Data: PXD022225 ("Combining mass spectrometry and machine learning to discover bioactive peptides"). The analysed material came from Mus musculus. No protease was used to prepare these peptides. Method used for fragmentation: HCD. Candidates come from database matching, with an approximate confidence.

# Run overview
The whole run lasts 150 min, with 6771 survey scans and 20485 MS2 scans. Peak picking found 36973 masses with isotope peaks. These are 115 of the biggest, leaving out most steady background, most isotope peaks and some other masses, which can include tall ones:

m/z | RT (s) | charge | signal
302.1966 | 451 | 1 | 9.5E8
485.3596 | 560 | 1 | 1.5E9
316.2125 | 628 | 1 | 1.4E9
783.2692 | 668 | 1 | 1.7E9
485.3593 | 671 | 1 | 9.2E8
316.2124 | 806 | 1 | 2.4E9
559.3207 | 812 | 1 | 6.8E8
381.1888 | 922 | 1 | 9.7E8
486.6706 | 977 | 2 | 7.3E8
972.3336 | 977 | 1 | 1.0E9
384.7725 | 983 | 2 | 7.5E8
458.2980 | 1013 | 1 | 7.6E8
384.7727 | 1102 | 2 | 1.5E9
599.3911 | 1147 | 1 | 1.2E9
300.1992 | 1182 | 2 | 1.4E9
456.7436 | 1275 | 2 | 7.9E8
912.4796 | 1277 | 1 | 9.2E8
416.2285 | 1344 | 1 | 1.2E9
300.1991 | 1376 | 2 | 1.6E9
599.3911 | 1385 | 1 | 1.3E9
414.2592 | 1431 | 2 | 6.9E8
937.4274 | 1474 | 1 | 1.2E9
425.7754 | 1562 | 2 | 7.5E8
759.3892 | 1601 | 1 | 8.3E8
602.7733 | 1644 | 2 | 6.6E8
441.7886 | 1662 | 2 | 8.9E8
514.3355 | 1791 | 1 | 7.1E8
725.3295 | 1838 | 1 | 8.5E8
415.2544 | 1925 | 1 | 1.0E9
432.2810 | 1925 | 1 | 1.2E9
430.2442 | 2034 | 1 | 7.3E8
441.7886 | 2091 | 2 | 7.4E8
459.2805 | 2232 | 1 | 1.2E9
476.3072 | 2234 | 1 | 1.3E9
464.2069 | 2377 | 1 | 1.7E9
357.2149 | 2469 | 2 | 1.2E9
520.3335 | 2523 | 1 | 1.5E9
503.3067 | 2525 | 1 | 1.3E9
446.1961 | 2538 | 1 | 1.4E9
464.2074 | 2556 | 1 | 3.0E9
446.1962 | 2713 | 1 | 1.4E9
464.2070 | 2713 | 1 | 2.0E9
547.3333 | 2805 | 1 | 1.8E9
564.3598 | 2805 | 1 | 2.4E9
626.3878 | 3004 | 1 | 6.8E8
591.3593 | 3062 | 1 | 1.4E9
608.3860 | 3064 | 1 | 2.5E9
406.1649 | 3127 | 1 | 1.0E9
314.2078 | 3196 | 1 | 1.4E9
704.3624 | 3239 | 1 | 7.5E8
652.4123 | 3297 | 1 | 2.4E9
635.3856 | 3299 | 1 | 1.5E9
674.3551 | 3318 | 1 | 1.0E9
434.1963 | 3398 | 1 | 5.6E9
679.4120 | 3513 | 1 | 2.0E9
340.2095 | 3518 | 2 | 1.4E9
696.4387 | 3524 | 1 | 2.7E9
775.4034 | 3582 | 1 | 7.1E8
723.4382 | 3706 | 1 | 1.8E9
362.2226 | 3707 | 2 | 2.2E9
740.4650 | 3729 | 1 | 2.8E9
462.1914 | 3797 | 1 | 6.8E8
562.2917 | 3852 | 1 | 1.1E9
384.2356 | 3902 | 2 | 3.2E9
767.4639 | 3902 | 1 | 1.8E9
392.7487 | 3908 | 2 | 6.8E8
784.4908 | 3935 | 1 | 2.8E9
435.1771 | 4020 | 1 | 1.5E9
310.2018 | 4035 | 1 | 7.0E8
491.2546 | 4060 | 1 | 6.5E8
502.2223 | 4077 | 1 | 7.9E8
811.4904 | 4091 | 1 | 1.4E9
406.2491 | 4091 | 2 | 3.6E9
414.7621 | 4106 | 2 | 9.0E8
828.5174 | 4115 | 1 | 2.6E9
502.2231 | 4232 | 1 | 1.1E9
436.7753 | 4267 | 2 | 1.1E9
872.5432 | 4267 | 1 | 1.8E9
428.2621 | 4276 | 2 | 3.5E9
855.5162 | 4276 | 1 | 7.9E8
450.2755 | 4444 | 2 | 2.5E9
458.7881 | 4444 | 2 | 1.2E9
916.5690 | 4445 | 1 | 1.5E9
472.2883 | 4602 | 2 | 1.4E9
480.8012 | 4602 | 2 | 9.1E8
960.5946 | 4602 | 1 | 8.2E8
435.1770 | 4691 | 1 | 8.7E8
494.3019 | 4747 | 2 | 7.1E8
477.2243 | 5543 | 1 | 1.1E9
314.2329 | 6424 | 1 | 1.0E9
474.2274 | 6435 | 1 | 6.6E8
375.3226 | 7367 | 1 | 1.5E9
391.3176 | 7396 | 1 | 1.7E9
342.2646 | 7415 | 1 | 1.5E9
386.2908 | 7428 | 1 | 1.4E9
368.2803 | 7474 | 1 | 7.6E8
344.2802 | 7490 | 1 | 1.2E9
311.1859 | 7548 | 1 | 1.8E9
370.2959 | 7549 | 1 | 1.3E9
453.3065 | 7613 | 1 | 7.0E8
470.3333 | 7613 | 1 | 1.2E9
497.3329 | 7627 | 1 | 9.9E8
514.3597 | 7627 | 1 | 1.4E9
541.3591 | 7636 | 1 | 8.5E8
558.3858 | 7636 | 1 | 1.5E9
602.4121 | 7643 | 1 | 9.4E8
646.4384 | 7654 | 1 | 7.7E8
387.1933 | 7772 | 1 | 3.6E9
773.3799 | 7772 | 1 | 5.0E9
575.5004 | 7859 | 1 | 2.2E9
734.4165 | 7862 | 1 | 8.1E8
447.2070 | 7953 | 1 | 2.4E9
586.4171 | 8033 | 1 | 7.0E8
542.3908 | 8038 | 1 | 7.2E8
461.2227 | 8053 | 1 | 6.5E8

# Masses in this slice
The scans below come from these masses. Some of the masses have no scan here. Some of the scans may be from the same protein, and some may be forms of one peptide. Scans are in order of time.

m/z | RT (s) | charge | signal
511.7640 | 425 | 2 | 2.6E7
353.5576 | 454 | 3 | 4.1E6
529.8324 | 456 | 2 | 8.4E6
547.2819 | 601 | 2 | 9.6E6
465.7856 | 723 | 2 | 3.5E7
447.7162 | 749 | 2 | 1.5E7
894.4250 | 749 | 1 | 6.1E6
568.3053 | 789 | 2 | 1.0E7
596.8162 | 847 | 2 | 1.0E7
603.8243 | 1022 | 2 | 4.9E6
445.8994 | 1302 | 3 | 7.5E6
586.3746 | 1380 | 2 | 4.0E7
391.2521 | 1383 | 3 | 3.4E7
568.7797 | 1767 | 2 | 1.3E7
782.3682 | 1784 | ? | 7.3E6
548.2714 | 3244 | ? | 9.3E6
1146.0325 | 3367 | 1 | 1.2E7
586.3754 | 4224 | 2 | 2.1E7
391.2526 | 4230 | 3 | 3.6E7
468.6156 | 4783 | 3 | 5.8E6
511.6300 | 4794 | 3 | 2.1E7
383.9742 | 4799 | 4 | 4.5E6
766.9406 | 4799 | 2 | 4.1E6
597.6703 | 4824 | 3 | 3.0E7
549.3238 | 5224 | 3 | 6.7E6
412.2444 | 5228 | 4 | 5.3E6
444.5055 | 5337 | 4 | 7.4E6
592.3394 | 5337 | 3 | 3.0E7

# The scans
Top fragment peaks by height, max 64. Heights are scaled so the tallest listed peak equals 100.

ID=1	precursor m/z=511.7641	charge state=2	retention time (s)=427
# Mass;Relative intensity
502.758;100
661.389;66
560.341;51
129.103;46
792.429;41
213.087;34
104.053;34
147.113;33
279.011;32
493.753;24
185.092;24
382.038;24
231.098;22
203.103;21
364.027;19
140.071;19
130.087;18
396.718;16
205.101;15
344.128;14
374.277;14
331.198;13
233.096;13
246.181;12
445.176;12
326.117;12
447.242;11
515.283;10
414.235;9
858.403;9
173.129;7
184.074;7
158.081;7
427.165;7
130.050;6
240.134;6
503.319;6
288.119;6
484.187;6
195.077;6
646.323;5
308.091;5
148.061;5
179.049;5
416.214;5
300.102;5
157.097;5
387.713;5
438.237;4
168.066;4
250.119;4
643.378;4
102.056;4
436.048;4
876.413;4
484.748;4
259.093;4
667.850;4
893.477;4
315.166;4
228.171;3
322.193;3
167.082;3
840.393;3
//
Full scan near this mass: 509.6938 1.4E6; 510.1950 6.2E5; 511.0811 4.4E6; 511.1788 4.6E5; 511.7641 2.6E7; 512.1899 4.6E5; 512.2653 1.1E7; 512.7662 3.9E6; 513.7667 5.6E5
Peak annotations: a1 at 102.06 | Imm-M at 104.05 | y1-H2O at 129.10 | y1-NH3 at 130.09 | y1 at 147.11 | a2 at 203.10 | int. TM-CO at 205.10 | b2-H2O at 213.09 | y2-H2O at 228.17 | b2 at 231.10 | int. TM at 233.10 | y2 at 246.18 | int. TGE at 288.12 | int. GEK at 315.17 | y6-H2O²⁺ at 322.19 | y6²⁺ at 331.20 | b3-H2O at 344.13 | y3 at 374.28 | y7-H2O²⁺ at 387.71 | y7²⁺ at 396.72 | int. GEKV at 414.24 | int. TGEK at 416.21 | y8-H2O²⁺ at 438.24 | b4-H2O at 445.18 | y8²⁺ at 447.24 | p-H2O²⁺ at 502.76 | y4 at 503.32 | y5 at 560.34 | y6-H2O at 643.38 | y6 at 661.39 | y7 at 792.43 | b8-H2O at 858.40 | b8 at 876.41 | y8 at 893.48
Candidate sequences:
- ETMTGEKVK (confidence 99%)
From: Fatty acid-binding protein, liver (Fabp1, P12710)

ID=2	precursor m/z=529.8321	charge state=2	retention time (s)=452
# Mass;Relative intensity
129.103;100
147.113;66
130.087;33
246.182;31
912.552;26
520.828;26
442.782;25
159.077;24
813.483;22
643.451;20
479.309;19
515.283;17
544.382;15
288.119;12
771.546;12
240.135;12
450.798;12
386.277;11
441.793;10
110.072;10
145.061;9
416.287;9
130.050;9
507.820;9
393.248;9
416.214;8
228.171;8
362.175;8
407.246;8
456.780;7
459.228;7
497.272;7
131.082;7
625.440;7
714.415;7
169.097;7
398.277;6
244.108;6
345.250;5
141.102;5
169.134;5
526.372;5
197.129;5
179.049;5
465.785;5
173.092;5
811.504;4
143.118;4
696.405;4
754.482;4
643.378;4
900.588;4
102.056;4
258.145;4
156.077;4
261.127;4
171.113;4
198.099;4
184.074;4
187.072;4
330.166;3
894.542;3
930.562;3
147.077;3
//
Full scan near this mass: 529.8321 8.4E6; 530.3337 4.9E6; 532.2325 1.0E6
Peak annotations: Imm-E at 102.06 | y1-H2O at 129.10 | y1-NH3 at 130.09 | a2 at 131.08 | int. AV-CO at 143.12 | y1 at 147.11 | b2 at 159.08 | int. AV at 171.11 | int. GE at 187.07 | y2-H2O at 228.17 | y2 at 246.18 | b5²⁺ at 258.15 | b3 at 288.12 | y3 at 345.25 | y7²⁺ at 386.28 | y4-H2O at 398.28 | b8²⁺ at 407.25 | b4 at 416.21 | y4 at 416.29 | y8-H2O²⁺ at 441.79 | y8²⁺ at 450.80 | b9²⁺ at 456.78 | y9²⁺ at 479.31 | b5-H2O at 497.27 | b5 at 515.28 | p-H2O²⁺ at 520.83 | y5 at 544.38 | b6 at 643.38 | y6 at 643.45 | b7-H2O at 696.41 | b7 at 714.42 | y7 at 771.55 | b8 at 813.48 | b9-H2O at 894.54 | y8 at 900.59 | b9 at 912.55
Candidate sequences:
- TGEKVKAVVK (confidence 99%)
From: Fatty acid-binding protein, liver (Fabp1, P12710)

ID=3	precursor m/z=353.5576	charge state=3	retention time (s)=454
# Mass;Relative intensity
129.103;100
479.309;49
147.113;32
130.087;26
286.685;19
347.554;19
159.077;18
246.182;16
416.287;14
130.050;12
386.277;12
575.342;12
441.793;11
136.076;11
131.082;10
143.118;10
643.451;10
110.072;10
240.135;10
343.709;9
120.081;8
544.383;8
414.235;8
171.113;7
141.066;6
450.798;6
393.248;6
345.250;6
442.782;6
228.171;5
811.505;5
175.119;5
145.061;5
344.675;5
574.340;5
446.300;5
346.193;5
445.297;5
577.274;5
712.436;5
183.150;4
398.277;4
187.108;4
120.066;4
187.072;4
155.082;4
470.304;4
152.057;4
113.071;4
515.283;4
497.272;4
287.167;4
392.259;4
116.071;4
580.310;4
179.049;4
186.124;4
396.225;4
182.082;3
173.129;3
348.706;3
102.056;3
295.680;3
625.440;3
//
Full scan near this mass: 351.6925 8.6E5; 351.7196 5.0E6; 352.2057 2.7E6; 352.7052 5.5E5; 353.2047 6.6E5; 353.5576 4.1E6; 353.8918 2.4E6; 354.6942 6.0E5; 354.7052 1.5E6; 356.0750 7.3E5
The same neutral mass as scan 2, in a different charge state and at about the same time. Shared peaks include scan 2's y2, y3, y4, y5, y6, y7²⁺, y8²⁺ and y9²⁺.
Peak annotations: Imm-E at 102.06 | y1-H2O at 129.10 | y1-NH3 at 130.09 | a2 at 131.08 | b2-H2O at 141.07 | int. AV-CO at 143.12 | y1 at 147.11 | b2 at 159.08 | int. AV at 171.11 | y3²⁺ at 173.13 | int. GE at 187.07 | y2-H2O at 228.17 | y2 at 246.18 | y3 at 345.25 | p-H2O³⁺ at 347.55 | b7-H2O²⁺ at 348.71 | y7²⁺ at 386.28 | y4-H2O at 398.28 | int. GEKV at 414.24 | y4 at 416.29 | y8-H2O²⁺ at 441.79 | y8²⁺ at 450.80 | y9-H2O²⁺ at 470.30 | y9²⁺ at 479.31 | b5-H2O at 497.27 | b5 at 515.28 | y5 at 544.38 | y6 at 643.45
Candidate sequences:
- TGEKVKAVVK (confidence 99%)
From: Fatty acid-binding protein, liver (Fabp1, P12710)

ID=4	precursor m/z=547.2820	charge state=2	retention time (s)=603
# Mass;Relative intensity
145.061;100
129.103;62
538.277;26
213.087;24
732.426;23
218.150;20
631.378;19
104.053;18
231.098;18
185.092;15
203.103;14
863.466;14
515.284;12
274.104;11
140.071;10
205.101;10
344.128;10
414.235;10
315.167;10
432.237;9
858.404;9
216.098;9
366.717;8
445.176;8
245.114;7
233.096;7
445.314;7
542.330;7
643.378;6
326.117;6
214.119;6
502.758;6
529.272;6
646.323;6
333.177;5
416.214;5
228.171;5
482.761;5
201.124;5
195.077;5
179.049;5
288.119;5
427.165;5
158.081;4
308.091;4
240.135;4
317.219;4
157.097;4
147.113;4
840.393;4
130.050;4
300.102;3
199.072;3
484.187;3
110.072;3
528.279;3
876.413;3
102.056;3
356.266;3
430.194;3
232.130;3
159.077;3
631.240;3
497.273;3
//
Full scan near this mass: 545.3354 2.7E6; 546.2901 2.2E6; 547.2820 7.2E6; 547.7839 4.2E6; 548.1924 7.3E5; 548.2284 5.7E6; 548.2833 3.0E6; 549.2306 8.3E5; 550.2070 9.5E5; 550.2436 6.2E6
Against scan 1, the neutral mass is about 71.04 Da heavier. Shared peaks include that scan's b2 and b8. Moved by the same mass: scan 1's y1 to 218.15 (y2 here), y2 to 317.22 (y3 here), y3 to 445.31 (y4 here), y5 to 631.38 (y6 here), y6 to 732.43 (y7 here).
Peak annotations: a1 at 102.06 | Imm-M at 104.05 | y2-NH3 at 201.12 | a2 at 203.10 | b2-H2O at 213.09 | y2 at 218.15 | b2 at 231.10 | int. TGE at 288.12 | int. GEK at 315.17 | y3 at 317.22 | b3-H2O at 344.13 | int. KVK at 356.27 | y7²⁺ at 366.72 | int. GEKV at 414.24 | int. TGEK at 416.21 | b8-NH3²⁺ at 430.19 | y8²⁺ at 432.24 | b4-H2O at 445.18 | y4 at 445.31 | y9²⁺ at 482.76 | b9²⁺ at 502.76 | p-H2O²⁺ at 538.28 | b6-H2O at 631.24 | y6 at 631.38 | y7 at 732.43 | b8-H2O at 858.40 | y8 at 863.47 | b8 at 876.41
Candidate sequences:
- ETMTGEKVKA (confidence 99%)
From: Fatty acid-binding protein, liver (Fabp1, P12710)

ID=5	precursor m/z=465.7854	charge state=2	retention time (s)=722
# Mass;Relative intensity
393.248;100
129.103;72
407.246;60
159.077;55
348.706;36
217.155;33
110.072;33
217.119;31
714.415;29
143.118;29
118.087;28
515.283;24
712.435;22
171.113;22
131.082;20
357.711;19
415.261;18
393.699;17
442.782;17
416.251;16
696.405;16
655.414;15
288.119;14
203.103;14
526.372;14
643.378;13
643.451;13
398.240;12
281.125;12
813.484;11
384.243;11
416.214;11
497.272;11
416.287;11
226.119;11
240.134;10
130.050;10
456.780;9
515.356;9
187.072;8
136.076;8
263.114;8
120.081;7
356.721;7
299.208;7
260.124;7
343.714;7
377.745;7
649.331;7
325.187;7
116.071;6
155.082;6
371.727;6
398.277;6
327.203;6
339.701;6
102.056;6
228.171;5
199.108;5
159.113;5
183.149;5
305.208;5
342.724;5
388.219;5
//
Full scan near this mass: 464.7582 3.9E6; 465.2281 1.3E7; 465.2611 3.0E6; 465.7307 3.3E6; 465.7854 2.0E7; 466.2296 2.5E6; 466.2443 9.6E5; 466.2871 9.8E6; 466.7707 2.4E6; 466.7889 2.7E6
Against scan 2, this peptide measures about 128.09 Da lighter. Shared peaks include scan 2's b2, b3, b4, b5, b6, b7, b8 and b8²⁺. Moved by the same mass: scan 2's y2 to 118.09 (y1 here), y3 to 217.16 (y2 here), y5 to 416.29 (y4 here), y6 to 515.36 (y5 here), y7 to 643.45 (y6 here).
Peak annotations: Imm-E at 102.06 | y1 at 118.09 | a2 at 131.08 | int. AV-CO at 143.12 | b2 at 159.08 | int. AV at 171.11 | int. GE at 187.07 | y2 at 217.16 | int. KV at 228.17 | a3 at 260.12 | b3 at 288.12 | int. VKA at 299.21 | b7-H2O²⁺ at 348.71 | b7²⁺ at 357.71 | y7-H2O²⁺ at 377.75 | a4 at 388.22 | b8-H2O²⁺ at 398.24 | y4-H2O at 398.28 | b8²⁺ at 407.25 | y8²⁺ at 415.26 | b4 at 416.21 | y4 at 416.29 | p-H2O²⁺ at 456.78 | b5-H2O at 497.27 | b5 at 515.28 | y5 at 515.36 | b6 at 643.38 | y6 at 643.45 | b7-H2O at 696.41 | b7 at 714.42 | b8 at 813.48
Candidate sequences:
- TGEKVKAVV (confidence 99%)
From: Fatty acid-binding protein, liver (Fabp1, P12710)

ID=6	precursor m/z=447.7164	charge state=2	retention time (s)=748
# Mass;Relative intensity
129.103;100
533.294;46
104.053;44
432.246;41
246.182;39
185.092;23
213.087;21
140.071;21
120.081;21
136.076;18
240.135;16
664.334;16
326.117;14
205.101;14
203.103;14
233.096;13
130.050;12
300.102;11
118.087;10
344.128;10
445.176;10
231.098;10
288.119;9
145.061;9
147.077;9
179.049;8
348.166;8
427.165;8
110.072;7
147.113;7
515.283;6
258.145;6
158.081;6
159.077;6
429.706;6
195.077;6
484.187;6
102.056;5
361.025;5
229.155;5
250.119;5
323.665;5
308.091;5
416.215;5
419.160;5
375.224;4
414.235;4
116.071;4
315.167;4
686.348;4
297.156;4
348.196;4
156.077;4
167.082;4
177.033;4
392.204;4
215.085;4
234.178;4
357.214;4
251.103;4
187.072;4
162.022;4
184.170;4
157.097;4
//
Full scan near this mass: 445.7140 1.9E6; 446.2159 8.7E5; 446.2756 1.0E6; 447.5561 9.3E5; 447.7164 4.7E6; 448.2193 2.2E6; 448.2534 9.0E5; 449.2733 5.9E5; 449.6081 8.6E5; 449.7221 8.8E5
Against scan 1, this peptide measures about 128.10 Da lighter. The peaks in common include scan 1's b2. Shifted by that mass: scan 1's y2 to 118.09 (y1 here), y3 to 246.18 (y2 here), y4 to 375.22 (y3 here), y5 to 432.25 (y4 here), y6 to 533.29 (y5 here).
Peak annotations: a1 at 102.06 | Imm-M at 104.05 | y1 at 118.09 | int. TG at 159.08 | int. GE at 187.07 | a2 at 203.10 | int. TM-CO at 205.10 | b2-H2O at 213.09 | int. TM-H2O at 215.09 | y2-NH3 at 229.16 | b2 at 231.10 | int. TM at 233.10 | y2 at 246.18 | y5-H2O²⁺ at 258.15 | int. TGE at 288.12 | int. GEK-H2O at 297.16 | int. GEK at 315.17 | y6-H2O²⁺ at 323.67 | b3-H2O at 344.13 | y3-H2O at 357.21 | y3 at 375.22 | y4-H2O at 414.24 | int. TGEK at 416.22 | int. MTGE at 419.16 | y4 at 432.25 | b4-H2O at 445.18 | y5-H2O at 515.28 | y5 at 533.29 | y6 at 664.33
Candidate sequences:
- ETMTGEKV (confidence 99%)
From: Fatty acid-binding protein, liver (Fabp1, P12710)

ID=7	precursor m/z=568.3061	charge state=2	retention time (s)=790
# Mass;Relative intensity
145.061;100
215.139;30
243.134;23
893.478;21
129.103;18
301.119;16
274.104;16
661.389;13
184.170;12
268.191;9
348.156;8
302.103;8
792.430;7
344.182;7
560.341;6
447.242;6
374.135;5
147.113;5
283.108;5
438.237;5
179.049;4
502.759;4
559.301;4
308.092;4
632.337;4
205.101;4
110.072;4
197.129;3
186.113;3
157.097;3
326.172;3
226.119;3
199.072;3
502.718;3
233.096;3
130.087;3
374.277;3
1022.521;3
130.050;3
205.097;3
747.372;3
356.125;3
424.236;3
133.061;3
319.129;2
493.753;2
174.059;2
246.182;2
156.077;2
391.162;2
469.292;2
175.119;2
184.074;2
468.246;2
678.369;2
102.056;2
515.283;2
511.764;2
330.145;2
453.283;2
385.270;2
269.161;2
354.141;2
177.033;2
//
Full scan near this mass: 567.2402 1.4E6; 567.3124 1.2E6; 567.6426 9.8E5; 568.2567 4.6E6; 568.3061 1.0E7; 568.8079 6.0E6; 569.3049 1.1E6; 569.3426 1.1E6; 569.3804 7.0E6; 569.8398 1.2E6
Against scan 1, the neutral mass is about 113.08 Da heavier. Shared peaks include scan 1's y1, y2, y3, y5, y6, y7, y8 and y8²⁺. Moved by the same mass: scan 1's b2 to 344.18 (b3 here).
Peak annotations: Imm-E at 102.06 | y1-H2O at 129.10 | y1-NH3 at 130.09 | y1 at 147.11 | a2 at 215.14 | b2 at 243.13 | y2 at 246.18 | b3-H2O at 326.17 | b3 at 344.18 | y3 at 374.28 | int. TMTG at 391.16 | y8-H2O²⁺ at 438.24 | y8²⁺ at 447.24 | y9-H2O²⁺ at 502.76 | y9²⁺ at 511.76 | p-H2O²⁺ at 559.30 | y5 at 560.34 | y6 at 661.39 | y7 at 792.43 | y8 at 893.48 | y9 at 1022.52
Candidate sequences:
- LETMTGEKVK (confidence 99%)
From: Fatty acid-binding protein, liver (Fabp1, P12710)

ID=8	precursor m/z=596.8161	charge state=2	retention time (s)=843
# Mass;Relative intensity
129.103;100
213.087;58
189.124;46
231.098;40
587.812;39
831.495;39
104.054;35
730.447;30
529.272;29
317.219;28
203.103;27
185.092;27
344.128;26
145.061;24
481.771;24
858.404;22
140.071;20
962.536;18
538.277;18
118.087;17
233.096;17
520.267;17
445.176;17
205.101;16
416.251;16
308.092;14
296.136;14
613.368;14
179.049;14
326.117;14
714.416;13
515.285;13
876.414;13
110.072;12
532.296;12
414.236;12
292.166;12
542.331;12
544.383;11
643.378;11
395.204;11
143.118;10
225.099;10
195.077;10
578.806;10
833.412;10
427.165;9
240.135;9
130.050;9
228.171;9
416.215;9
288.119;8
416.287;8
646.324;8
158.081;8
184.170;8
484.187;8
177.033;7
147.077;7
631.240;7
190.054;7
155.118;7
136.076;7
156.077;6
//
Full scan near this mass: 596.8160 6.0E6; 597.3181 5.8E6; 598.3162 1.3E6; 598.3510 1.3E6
Against scan 4, the neutral mass is about 99.07 Da heavier. Recurring here: scan 4's b2 and b8. Shifted by that mass: scan 4's y2 to 317.22 (y3 here), y3 to 416.29 (y4 here), y4 to 544.38 (y5 here), y6 to 730.45 (y7 here), y7 to 831.50 (y8 here).
Peak annotations: Imm-M at 104.05 | y1 at 118.09 | y2 at 189.12 | a2 at 203.10 | int. TM-CO at 205.10 | b2-H2O at 213.09 | int. KV at 228.17 | b2 at 231.10 | int. TM at 233.10 | int. TGE at 288.12 | y3 at 317.22 | b3-H2O at 344.13 | int. GEKV at 414.24 | int. TGEK at 416.22 | y8²⁺ at 416.25 | y4 at 416.29 | b4-H2O at 445.18 | y9²⁺ at 481.77 | b10-H2O²⁺ at 529.27 | y10²⁺ at 532.30 | b10²⁺ at 538.28 | y5 at 544.38 | p-H2O²⁺ at 587.81 | b6-H2O at 631.24 | y7 at 730.45 | y8 at 831.50 | b8-H2O at 858.40 | b8 at 876.41 | y9 at 962.54
Candidate sequences:
- ETMTGEKVKAV (confidence 99%)
From: Fatty acid-binding protein, liver (Fabp1, P12710)

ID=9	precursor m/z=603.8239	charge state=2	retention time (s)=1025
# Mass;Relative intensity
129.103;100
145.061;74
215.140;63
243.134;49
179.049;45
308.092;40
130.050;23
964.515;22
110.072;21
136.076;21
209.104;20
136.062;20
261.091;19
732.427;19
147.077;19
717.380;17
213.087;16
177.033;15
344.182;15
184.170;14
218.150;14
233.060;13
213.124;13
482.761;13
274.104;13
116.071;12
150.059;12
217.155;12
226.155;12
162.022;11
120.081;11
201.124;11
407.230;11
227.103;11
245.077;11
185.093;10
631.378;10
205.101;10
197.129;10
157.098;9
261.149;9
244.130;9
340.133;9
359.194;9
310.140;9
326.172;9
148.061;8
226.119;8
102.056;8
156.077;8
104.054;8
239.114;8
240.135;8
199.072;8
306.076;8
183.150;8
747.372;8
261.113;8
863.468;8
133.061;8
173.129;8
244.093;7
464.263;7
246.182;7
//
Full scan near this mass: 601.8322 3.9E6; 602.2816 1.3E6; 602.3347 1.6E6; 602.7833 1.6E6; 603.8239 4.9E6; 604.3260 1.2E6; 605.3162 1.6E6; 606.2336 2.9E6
Relative to scan 7, this peptide measures about 71.04 Da heavier. The peaks in common include scan 7's b2 and b3. Shifted by that mass: that scan's y1 to 218.15 (y2 here), y5 to 631.38 (y6 here), y6 to 732.43 (y7 here), y7 to 863.47 (y8 here), y8 to 964.52 (y9 here).
Peak annotations: Imm-E at 102.06 | Imm-M at 104.05 | y2-NH3 at 201.12 | a2 at 215.14 | y2 at 218.15 | b2 at 243.13 | b3-H2O at 326.17 | b3 at 344.18 | y9²⁺ at 482.76 | y6 at 631.38 | y7 at 732.43 | y8 at 863.47 | y9 at 964.52
Candidate sequences:
- LETMTGEKVKA (confidence 99%)
From: Fatty acid-binding protein, liver (Fabp1, P12710)

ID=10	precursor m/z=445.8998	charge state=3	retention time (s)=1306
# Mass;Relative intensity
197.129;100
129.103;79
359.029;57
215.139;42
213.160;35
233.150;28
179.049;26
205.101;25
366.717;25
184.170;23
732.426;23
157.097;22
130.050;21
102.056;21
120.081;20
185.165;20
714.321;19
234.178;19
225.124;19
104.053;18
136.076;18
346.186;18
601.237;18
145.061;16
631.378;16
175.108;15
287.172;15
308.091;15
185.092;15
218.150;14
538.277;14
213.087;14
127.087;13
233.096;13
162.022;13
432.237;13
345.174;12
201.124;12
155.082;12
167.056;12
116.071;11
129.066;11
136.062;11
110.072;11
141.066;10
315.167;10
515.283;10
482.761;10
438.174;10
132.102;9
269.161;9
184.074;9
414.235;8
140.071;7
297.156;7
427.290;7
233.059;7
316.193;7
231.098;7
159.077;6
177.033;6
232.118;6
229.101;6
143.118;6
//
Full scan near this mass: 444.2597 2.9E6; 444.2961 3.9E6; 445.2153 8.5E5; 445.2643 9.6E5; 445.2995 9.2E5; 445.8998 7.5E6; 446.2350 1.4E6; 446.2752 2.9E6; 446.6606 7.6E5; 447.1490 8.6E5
Relative to scan 9, the neutral mass is about 129.04 Da heavier. The peaks in common include scan 9's y2, y6, y7 and y9²⁺.
Peak annotations: a1 at 102.06 | Imm-M at 104.05 | y2-NH3 at 201.12 | a2 at 215.14 | y2 at 218.15 | b2-H2O at 225.12 | int. GEK-H2O at 297.16 | int. GEK at 315.17 | y6²⁺ at 316.19 | y7²⁺ at 366.72 | int. GEKV at 414.24 | y8²⁺ at 432.24 | y9²⁺ at 482.76 | y10-H2O²⁺ at 538.28 | y6 at 631.38 | y7 at 732.43
Candidate sequences:
- ELETMTGEKVKA (confidence 90%)
From: Fatty acid-binding protein, liver (Fabp1, P12710)

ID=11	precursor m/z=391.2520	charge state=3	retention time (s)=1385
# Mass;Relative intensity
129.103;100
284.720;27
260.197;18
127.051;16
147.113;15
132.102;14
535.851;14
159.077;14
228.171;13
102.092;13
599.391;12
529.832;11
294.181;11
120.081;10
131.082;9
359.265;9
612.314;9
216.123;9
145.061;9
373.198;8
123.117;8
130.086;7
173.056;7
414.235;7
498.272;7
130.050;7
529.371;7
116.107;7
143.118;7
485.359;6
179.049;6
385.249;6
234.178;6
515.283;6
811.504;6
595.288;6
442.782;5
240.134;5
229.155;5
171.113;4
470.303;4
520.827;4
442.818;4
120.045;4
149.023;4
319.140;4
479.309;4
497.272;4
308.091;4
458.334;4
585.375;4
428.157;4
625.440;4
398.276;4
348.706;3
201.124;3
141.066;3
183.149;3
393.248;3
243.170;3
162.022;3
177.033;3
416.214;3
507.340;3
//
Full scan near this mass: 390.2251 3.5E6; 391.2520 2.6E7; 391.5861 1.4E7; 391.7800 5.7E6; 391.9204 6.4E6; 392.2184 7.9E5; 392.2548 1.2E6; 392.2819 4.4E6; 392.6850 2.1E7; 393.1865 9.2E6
Compared with scan 3, this peptide measures about 113.08 Da heavier. Shared peaks include that scan's b2 and b5. Moved by the same mass, divided by the ion's charge: that scan's y1 to 260.20 (y2 here), y2 to 359.27 (y3 here), y3 to 458.33 (y4 here), y4 to 529.37 (y5 here), y7²⁺ to 442.82 (y8²⁺ here).
Peak annotations: a2 at 131.08 | y1 at 132.10 | b2-H2O at 141.07 | b2 at 159.08 | y2-NH3 at 243.17 | y2 at 260.20 | b7-H2O²⁺ at 348.71 | y3 at 359.27 | p-H2O³⁺ at 385.25 | int. VKAV at 398.28 | int. GEKV at 414.24 | b4 at 416.21 | y8²⁺ at 442.82 | y4 at 458.33 | b5-H2O at 497.27 | y9²⁺ at 507.34 | b5 at 515.28 | b10²⁺ at 520.83 | y5 at 529.37 | y10²⁺ at 535.85
Candidate sequences:
- TGEKVKAVVKL (confidence 99%)
From: Fatty acid-binding protein, liver (Fabp1, P12710)

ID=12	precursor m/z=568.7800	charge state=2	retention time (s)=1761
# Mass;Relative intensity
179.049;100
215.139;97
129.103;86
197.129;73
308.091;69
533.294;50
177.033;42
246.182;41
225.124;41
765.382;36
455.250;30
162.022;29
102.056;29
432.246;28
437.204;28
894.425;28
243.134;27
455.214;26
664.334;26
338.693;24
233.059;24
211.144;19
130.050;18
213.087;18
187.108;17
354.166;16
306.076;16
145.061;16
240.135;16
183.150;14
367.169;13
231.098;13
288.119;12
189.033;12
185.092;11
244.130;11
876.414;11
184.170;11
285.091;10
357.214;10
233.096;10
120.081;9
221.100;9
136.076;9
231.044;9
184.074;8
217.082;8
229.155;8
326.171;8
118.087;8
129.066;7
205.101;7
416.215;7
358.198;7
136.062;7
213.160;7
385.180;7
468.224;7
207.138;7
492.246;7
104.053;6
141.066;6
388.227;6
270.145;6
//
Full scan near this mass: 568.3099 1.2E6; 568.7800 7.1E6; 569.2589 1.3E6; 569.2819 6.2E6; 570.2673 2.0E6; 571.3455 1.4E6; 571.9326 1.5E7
Compared with scan 6, this peptide measures about 242.13 Da heavier. The peaks in common include that scan's y1, y2, y4, y5 and y6.
Peak annotations: a1 at 102.06 | Imm-M at 104.05 | y1 at 118.09 | a2 at 215.14 | b2-H2O at 225.12 | y2-NH3 at 229.16 | b2 at 243.13 | y2 at 246.18 | int. TGE at 288.12 | b3-H2O at 354.17 | y3-H2O at 357.21 | y3-NH3 at 358.20 | int. TGEK at 416.22 | y4 at 432.25 | b4-H2O at 455.21 | y5 at 533.29 | y6 at 664.33 | y7 at 765.38 | y8-H2O at 876.41 | y8 at 894.43
Candidate sequences:
- ELETMTGEKV (confidence 99%)
From: Fatty acid-binding protein, liver (Fabp1, P12710)

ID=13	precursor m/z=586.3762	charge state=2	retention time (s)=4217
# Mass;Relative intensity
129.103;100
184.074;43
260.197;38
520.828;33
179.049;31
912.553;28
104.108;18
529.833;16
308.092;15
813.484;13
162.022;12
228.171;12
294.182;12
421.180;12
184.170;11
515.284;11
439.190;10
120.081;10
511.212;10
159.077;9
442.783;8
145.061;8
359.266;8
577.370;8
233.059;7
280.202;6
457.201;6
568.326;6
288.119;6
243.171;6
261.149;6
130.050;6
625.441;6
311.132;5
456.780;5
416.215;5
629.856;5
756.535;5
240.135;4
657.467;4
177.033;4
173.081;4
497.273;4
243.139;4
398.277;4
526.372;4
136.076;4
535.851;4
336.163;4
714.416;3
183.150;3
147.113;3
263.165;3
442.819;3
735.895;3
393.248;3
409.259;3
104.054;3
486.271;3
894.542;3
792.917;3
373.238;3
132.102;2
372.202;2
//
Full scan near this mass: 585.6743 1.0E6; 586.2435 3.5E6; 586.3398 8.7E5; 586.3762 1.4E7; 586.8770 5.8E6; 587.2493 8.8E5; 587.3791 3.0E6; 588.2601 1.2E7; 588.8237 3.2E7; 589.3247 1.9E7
The same neutral mass as scan 11, in a different charge state, but 47 min later. Shared peaks include scan 11's b4, b5, b10²⁺, y1, y2, y3, y8²⁺ and y10²⁺.
Peak annotations: y1 at 132.10 | b2 at 159.08 | y2-NH3 at 243.17 | y2 at 260.20 | b3 at 288.12 | y3 at 359.27 | int. VKAV at 398.28 | b4 at 416.22 | y8²⁺ at 442.82 | b9²⁺ at 456.78 | b5-H2O at 497.27 | b5 at 515.28 | b10²⁺ at 520.83 | y10²⁺ at 535.85 | p-H2O²⁺ at 577.37 | y6 at 657.47 | b7 at 714.42 | y7 at 756.54 | b8 at 813.48 | b9-H2O at 894.54 | b9 at 912.55
Candidate sequences:
- TGEKVKAVVKL (confidence 99%)
From: Fatty acid-binding protein, liver (Fabp1, P12710)

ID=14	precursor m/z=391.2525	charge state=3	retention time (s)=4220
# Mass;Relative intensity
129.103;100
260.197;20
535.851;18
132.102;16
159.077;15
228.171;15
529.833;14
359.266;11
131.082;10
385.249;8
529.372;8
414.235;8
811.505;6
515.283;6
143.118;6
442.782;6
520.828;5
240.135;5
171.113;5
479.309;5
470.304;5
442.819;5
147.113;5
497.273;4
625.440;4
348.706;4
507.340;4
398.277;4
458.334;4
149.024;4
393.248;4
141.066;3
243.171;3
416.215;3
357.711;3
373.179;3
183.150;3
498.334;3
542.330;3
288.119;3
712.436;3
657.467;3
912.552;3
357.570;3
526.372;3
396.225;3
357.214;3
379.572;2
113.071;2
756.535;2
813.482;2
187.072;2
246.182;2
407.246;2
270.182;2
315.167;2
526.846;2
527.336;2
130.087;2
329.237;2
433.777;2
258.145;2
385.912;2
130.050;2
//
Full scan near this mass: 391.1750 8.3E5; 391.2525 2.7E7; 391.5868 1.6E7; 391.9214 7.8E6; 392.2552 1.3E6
The same precursor as scan 11, but 47 min later. Shared peaks include that scan's y1, y2, y3, y4, y5, y8²⁺, y9²⁺ and y10²⁺.
Peak annotations: a2 at 131.08 | y1 at 132.10 | b2-H2O at 141.07 | int. AV-CO at 143.12 | b2 at 159.08 | int. AV at 171.11 | int. GE at 187.07 | int. KV at 228.17 | y2-NH3 at 243.17 | b5²⁺ at 258.15 | y2 at 260.20 | int. AVV at 270.18 | b3 at 288.12 | int. GEK at 315.17 | y6²⁺ at 329.24 | b7-H2O²⁺ at 348.71 | int. EKV at 357.21 | y10³⁺ at 357.57 | b7²⁺ at 357.71 | y3 at 359.27 | p-H2O³⁺ at 385.25 | int. VKAV at 398.28 | b8²⁺ at 407.25 | int. GEKV at 414.24 | b4 at 416.22 | y8²⁺ at 442.82 | y4 at 458.33 | b5-H2O at 497.27 | y9-H2O²⁺ at 498.33 | y9²⁺ at 507.34 | b5 at 515.28 | b10²⁺ at 520.83 | y10-H2O²⁺ at 526.85 | y10-NH3²⁺ at 527.34 | y5 at 529.37 | y10²⁺ at 535.85 | y6 at 657.47 | y7 at 756.54 | b8 at 813.48 | b9 at 912.55
Candidate sequences:
- TGEKVKAVVKL (confidence 99%)
From: Fatty acid-binding protein, liver (Fabp1, P12710)

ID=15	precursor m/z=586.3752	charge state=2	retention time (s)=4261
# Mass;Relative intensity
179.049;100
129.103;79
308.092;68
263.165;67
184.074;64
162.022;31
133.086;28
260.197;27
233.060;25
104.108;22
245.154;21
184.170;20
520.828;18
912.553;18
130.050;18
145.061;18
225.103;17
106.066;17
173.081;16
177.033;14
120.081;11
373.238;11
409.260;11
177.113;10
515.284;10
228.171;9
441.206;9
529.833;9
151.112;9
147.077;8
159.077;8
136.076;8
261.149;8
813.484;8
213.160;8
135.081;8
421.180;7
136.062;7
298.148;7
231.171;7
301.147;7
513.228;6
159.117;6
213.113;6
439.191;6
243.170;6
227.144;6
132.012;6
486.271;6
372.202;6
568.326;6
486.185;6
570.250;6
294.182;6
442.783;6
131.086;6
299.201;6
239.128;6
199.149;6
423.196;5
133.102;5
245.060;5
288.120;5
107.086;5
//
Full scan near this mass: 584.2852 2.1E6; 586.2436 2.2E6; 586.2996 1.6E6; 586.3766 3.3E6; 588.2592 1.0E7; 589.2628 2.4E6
Same neutral mass as scan 14, at another charge. Shared peaks include scan 14's b2, b3, b5, b8, b9, b10²⁺ and y2.
Peak annotations: b2 at 159.08 | y2-NH3 at 243.17 | y2 at 260.20 | b3 at 288.12 | b5 at 515.28 | b10²⁺ at 520.83 | b8 at 813.48 | b9 at 912.55
Candidate sequences:
- TGEKVKAVVKL (confidence 90%)
From: Fatty acid-binding protein, liver (Fabp1, P12710)

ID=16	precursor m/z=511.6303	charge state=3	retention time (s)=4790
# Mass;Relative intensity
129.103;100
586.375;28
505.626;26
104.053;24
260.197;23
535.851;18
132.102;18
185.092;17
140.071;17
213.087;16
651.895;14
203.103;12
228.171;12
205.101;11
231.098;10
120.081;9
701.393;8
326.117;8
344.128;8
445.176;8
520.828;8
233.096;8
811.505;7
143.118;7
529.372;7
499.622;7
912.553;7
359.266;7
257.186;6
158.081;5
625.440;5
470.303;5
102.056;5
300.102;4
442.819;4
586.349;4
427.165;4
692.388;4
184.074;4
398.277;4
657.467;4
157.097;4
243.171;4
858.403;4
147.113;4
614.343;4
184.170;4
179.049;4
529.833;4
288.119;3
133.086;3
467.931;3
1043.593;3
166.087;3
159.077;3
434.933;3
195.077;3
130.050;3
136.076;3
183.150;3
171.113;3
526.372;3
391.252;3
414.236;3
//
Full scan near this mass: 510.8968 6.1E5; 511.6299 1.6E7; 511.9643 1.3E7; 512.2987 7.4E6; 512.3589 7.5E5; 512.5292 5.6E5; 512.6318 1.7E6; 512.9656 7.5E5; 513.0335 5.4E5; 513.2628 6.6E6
Against scan 8, this peptide measures about 340.25 Da heavier. Shared peaks include that scan's b2. Moved by the same mass, divided by the ion's charge: scan 8's y2 to 529.37 (y5 here), y3 to 657.47 (y6 here), y8²⁺ to 586.38 (y11²⁺ here), y9²⁺ to 651.90 (y12²⁺ here).
Peak annotations: a1 at 102.06 | Imm-M at 104.05 | y1 at 132.10 | int. AV-CO at 143.12 | int. TG at 159.08 | int. AV at 171.11 | a2 at 203.10 | int. TM-CO at 205.10 | b2-H2O at 213.09 | int. KV at 228.17 | b2 at 231.10 | int. TM at 233.10 | y2-NH3 at 243.17 | y2 at 260.20 | int. TGE at 288.12 | b3-H2O at 344.13 | y3 at 359.27 | y11³⁺ at 391.25 | int. VKAV at 398.28 | int. GEKV at 414.24 | y12³⁺ at 434.93 | y8²⁺ at 442.82 | b4-H2O at 445.18 | p-H2O³⁺ at 505.63 | y5 at 529.37 | y10²⁺ at 535.85 | y11²⁺ at 586.38 | y12²⁺ at 651.90 | y6 at 657.47 | b13-H2O²⁺ at 692.39 | b13²⁺ at 701.39 | b8-H2O at 858.40
Candidate sequences:
- ETMTGEKVKAVVKL (confidence 99%)
From: Fatty acid-binding protein, liver (Fabp1, P12710)

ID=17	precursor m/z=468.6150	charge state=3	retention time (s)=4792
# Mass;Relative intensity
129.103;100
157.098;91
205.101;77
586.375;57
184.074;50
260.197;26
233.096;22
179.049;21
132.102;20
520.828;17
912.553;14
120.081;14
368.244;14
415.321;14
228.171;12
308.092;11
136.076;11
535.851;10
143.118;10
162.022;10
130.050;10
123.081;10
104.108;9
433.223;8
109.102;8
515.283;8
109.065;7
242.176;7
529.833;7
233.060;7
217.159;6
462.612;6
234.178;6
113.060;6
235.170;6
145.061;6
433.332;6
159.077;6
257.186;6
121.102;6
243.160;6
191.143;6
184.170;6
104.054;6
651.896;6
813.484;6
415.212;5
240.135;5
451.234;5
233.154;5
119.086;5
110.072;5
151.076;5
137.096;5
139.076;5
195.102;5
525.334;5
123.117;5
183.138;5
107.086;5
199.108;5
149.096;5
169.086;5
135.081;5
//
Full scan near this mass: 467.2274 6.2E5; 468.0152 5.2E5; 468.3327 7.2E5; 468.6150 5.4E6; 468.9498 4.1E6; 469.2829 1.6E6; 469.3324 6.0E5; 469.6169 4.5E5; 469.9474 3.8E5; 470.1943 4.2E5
Relative to scan 16, the neutral mass is about 129.05 Da lighter. Recurring here: that scan's y1, y2, y10²⁺, y11²⁺ and y12²⁺.
Peak annotations: Imm-M at 104.05 | y1 at 132.10 | a2 at 205.10 | b2 at 233.10 | y2 at 260.20 | p-H2O³⁺ at 462.61 | y10²⁺ at 535.85 | y11²⁺ at 586.38 | y12²⁺ at 651.90
Candidate sequences:
- TMTGEKVKAVVKL (confidence 90%)
From: Fatty acid-binding protein, liver (Fabp1, P12710)

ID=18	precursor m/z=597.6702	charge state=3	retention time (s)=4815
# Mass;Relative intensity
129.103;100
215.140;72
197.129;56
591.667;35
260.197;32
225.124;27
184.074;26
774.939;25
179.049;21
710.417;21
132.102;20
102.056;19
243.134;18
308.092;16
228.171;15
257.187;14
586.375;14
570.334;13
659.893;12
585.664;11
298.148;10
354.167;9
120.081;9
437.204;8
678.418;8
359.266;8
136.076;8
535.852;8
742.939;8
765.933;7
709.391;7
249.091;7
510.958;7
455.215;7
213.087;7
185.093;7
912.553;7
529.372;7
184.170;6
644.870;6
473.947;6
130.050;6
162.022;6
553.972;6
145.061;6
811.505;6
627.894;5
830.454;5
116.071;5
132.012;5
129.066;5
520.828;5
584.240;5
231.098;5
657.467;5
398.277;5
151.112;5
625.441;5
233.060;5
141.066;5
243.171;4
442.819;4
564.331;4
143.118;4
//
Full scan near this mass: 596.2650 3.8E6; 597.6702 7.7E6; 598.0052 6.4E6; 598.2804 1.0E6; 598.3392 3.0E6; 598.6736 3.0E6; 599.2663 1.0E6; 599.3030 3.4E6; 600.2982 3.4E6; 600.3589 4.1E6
Against scan 16, the neutral mass is about 258.12 Da heavier. The peaks in common include scan 16's y1, y2, y3, y5, y6, y8²⁺, y10²⁺ and y11²⁺. Moved by the same mass, divided by the ion's charge: that scan's b13²⁺ to 830.45 (b15²⁺ here).
Peak annotations: a1 at 102.06 | y1 at 132.10 | int. ET-H2O at 213.09 | a2 at 215.14 | b2-H2O at 225.12 | int. KV at 228.17 | int. ET at 231.10 | b2 at 243.13 | y2-NH3 at 243.17 | int. TM[+15.9949] at 249.09 | y2 at 260.20 | b3-H2O at 354.17 | y3 at 359.27 | int. VKAV at 398.28 | y8²⁺ at 442.82 | b4-H2O at 455.22 | y13³⁺ at 473.95 | y5 at 529.37 | y10²⁺ at 535.85 | y11²⁺ at 586.38 | p-H2O³⁺ at 591.67 | y12-CH4SO²⁺ at 627.89 | y6 at 657.47 | y12²⁺ at 659.89 | y13-CH4SO²⁺ at 678.42 | y13²⁺ at 710.42 | y14-CH4SO²⁺ at 742.94 | y14-H2O²⁺ at 765.93 | y14²⁺ at 774.94 | b15²⁺ at 830.45
Candidate sequences:
- ELETM[+15.9949]TGEKVKAVVKL (confidence 99%)
From: Fatty acid-binding protein, liver (Fabp1, P12710)

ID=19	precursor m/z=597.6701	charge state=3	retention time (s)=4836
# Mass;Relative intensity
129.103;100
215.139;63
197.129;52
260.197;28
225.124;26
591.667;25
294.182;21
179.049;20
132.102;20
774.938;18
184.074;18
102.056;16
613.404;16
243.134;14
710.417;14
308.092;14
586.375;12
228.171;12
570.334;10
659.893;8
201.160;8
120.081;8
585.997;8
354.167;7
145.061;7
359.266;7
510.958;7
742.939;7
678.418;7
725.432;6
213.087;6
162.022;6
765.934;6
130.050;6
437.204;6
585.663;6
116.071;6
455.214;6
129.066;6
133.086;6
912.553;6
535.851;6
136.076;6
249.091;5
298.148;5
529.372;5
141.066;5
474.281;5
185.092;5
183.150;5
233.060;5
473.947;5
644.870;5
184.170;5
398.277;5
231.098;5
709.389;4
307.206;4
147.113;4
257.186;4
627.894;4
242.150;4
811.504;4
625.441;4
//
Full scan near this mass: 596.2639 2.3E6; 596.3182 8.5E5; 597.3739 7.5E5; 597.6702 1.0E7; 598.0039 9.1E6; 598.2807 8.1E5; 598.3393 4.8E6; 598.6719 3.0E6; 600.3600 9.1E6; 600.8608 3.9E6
The same precursor as scan 18 and at about the same time. Recurring here: scan 18's y3, y5, y10²⁺, y11²⁺, y12²⁺, y13²⁺, y13³⁺ and y14²⁺.
Peak annotations: a1 at 102.06 | y1 at 132.10 | a2 at 215.14 | b2-H2O at 225.12 | b2 at 243.13 | y2 at 260.20 | b3-H2O at 354.17 | y3 at 359.27 | int. VKAV at 398.28 | b4-H2O at 455.21 | y13³⁺ at 473.95 | y13³⁺ M+1 at 474.28 | y5 at 529.37 | y10²⁺ at 535.85 | y11²⁺ at 586.38 | p-H2O³⁺ at 591.67 | y12-CH4SO²⁺ at 627.89 | y12²⁺ at 659.89 | y13-CH4SO²⁺ at 678.42 | y13²⁺ at 710.42 | y14-CH4SO²⁺ at 742.94 | y14-H2O²⁺ at 765.93 | y14²⁺ at 774.94
Candidate sequences:
- ELETM[+15.9949]TGEKVKAVVKL (confidence 99%)
From: Fatty acid-binding protein, liver (Fabp1, P12710)

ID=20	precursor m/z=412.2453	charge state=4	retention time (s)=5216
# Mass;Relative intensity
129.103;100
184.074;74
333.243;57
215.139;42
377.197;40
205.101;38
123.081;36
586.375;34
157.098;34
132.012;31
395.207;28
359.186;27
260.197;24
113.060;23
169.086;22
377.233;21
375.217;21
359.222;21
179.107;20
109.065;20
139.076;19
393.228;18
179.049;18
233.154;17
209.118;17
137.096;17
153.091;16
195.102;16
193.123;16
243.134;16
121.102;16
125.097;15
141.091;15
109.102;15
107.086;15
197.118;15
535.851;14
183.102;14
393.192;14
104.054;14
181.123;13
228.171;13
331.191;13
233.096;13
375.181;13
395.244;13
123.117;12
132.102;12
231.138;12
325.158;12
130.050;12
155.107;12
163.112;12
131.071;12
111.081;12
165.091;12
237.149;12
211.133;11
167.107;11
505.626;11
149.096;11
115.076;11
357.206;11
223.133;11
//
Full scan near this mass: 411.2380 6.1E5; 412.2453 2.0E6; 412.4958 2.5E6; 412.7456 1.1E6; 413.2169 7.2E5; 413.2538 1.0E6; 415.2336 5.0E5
Against scan 16, this peptide measures about 113.08 Da heavier. Recurring here: that scan's y1, y2, y10²⁺ and y11²⁺.
Peak annotations: Imm-M at 104.05 | y1 at 132.10 | a2 at 215.14 | b2 at 243.13 | y2 at 260.20 | b14³⁺ at 505.63 | y10²⁺ at 535.85 | y11²⁺ at 586.38
Candidate sequences:
- LETMTGEKVKAVVKL (confidence 90%)
From: Fatty acid-binding protein, liver (Fabp1, P12710)

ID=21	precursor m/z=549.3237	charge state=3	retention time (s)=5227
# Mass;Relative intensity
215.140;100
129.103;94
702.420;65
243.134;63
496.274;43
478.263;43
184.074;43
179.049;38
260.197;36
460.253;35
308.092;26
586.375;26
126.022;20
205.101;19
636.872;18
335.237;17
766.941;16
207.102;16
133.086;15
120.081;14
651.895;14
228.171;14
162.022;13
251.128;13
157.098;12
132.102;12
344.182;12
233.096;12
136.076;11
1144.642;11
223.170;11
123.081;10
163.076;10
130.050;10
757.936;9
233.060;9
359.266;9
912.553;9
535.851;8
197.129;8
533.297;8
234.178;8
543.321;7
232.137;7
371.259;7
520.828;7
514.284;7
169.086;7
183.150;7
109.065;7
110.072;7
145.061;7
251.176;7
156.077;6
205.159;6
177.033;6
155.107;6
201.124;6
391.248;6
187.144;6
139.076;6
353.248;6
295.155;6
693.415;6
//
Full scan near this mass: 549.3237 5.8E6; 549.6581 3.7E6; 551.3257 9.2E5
The same neutral mass as scan 20, at another charge and at about the same time. The peaks in common include scan 20's b2, y1, y2, y10²⁺ and y11²⁺.
Peak annotations: y1 at 132.10 | a2 at 215.14 | b2 at 243.13 | y2 at 260.20 | b3 at 344.18 | y3 at 359.27 | y10²⁺ at 535.85 | p-H2O³⁺ at 543.32 | y11²⁺ at 586.38 | y12²⁺ at 651.90 | y13-H2O²⁺ at 693.42 | y13²⁺ at 702.42 | b14²⁺ at 757.94 | y14²⁺ at 766.94
Candidate sequences:
- LETMTGEKVKAVVKL (confidence 99%)
From: Fatty acid-binding protein, liver (Fabp1, P12710)

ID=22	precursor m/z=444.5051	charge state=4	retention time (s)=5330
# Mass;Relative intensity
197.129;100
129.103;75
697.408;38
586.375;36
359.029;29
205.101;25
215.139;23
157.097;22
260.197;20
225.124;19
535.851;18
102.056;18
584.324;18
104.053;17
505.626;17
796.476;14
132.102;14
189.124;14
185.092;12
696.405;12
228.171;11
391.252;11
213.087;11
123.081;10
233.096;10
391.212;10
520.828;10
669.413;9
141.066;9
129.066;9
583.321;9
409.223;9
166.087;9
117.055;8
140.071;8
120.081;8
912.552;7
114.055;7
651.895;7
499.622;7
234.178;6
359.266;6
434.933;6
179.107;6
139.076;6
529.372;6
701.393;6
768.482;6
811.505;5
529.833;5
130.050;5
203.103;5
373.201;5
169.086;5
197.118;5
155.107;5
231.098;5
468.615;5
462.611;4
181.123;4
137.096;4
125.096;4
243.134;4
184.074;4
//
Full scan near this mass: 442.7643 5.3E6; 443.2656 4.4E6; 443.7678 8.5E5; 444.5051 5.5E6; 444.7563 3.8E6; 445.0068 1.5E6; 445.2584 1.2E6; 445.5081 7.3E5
Compared with scan 19, this peptide measures about 16.00 Da lighter. Recurring here: that scan's b2, y1, y2, y3, y5, y10²⁺ and y11²⁺. Moved by the same mass, divided by the ion's charge: that scan's y12²⁺ to 651.90, y13³⁺ to 468.62.
Peak annotations: a1 at 102.06 | Imm-M at 104.05 | y1 at 132.10 | a2 at 215.14 | b2-H2O at 225.12 | b2 at 243.13 | y2 at 260.20 | y3 at 359.27 | y11³⁺ at 391.25 | y12³⁺ at 434.93 | y13³⁺ at 468.62 | y5 at 529.37 | y10²⁺ at 535.85 | y11²⁺ at 586.38 | y12²⁺ at 651.90
Candidate sequences:
- ELETMTGEKVKAVVKL (confidence 99%)
From: Fatty acid-binding protein, liver (Fabp1, P12710)

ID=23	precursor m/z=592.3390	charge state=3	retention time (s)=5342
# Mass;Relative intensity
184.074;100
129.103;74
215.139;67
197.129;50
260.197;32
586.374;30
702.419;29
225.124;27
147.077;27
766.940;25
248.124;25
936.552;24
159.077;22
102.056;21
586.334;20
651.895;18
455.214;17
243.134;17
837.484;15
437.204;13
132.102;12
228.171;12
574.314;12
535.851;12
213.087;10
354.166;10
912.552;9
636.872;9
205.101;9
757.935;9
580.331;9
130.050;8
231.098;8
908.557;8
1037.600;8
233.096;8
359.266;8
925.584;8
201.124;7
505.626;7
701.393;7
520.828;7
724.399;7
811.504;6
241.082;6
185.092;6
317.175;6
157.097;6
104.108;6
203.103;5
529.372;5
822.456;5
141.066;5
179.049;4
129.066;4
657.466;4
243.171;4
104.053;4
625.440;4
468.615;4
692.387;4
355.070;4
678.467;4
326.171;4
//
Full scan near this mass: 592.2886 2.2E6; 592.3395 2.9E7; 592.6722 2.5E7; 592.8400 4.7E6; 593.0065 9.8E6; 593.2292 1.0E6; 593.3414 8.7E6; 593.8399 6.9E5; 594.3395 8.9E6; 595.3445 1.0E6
Same neutral mass as scan 22, at another charge and at about the same time. Shared peaks include that scan's y1, y2, y3, y5, y10²⁺, y11²⁺, y12²⁺ and y13³⁺.
Peak annotations: a1 at 102.06 | Imm-M at 104.05 | y1 at 132.10 | a2 at 215.14 | b2-H2O at 225.12 | b2 at 243.13 | y2-NH3 at 243.17 | y2 at 260.20 | b3-H2O at 354.17 | y3 at 359.27 | b4-H2O at 455.21 | y13³⁺ at 468.62 | y5 at 529.37 | y10²⁺ at 535.85 | p-H2O³⁺ at 586.33 | y11²⁺ at 586.37 | y12²⁺ at 651.90 | y6 at 657.47 | y13²⁺ at 702.42 | y14-H2O²⁺ at 757.94 | y14²⁺ at 766.94 | b15²⁺ at 822.46
Candidate sequences:
- ELETMTGEKVKAVVKL (confidence 99%)
From: Fatty acid-binding protein, liver (Fabp1, P12710)

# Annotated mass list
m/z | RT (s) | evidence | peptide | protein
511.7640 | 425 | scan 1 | ETMTGEKVK | Fabp1
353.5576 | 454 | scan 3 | TGEKVKAVVK | Fabp1
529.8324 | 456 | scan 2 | TGEKVKAVVK | Fabp1
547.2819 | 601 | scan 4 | ETMTGEKVKA | Fabp1
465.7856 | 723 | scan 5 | TGEKVKAVV | Fabp1
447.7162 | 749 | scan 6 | ETMTGEKV | Fabp1
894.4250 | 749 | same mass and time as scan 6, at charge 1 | ETMTGEKV | Fabp1
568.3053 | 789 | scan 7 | LETMTGEKVK | Fabp1
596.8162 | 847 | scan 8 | ETMTGEKVKAV | Fabp1
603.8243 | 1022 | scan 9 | LETMTGEKVKA | Fabp1
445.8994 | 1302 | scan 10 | ELETMTGEKVKA | Fabp1
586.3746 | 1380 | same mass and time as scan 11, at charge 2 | TGEKVKAVVKL | Fabp1
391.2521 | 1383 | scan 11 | TGEKVKAVVKL | Fabp1
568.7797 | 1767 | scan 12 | ELETMTGEKV | Fabp1
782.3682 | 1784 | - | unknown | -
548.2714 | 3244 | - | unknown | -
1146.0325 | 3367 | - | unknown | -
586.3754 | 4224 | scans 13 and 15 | TGEKVKAVVKL | Fabp1
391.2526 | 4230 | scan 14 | TGEKVKAVVKL | Fabp1
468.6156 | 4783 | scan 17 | TMTGEKVKAVVKL | Fabp1
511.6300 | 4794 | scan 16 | ETMTGEKVKAVVKL | Fabp1
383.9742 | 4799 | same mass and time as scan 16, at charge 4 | ETMTGEKVKAVVKL | Fabp1
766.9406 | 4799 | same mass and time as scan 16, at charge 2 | ETMTGEKVKAVVKL | Fabp1
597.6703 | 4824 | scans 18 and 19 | ELETM[+15.9949]TGEKVKAVVKL | Fabp1
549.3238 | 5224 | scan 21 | LETMTGEKVKAVVKL | Fabp1
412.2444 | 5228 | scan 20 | LETMTGEKVKAVVKL | Fabp1
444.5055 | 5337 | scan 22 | ELETMTGEKVKAVVKL | Fabp1
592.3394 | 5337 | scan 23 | ELETMTGEKVKAVVKL | Fabp1

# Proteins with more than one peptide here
- Scans 1, 2, 3, 4, 5, 6, 7, 8, 9, 10, 11, 12, 13, 14, 15, 16, 17, 18, 19, 20, 21, 22 and 23: 15 peptides of Fatty acid-binding protein, liver (Fabp1, P12710). These scans cover residues 70-85 of its 127 residues.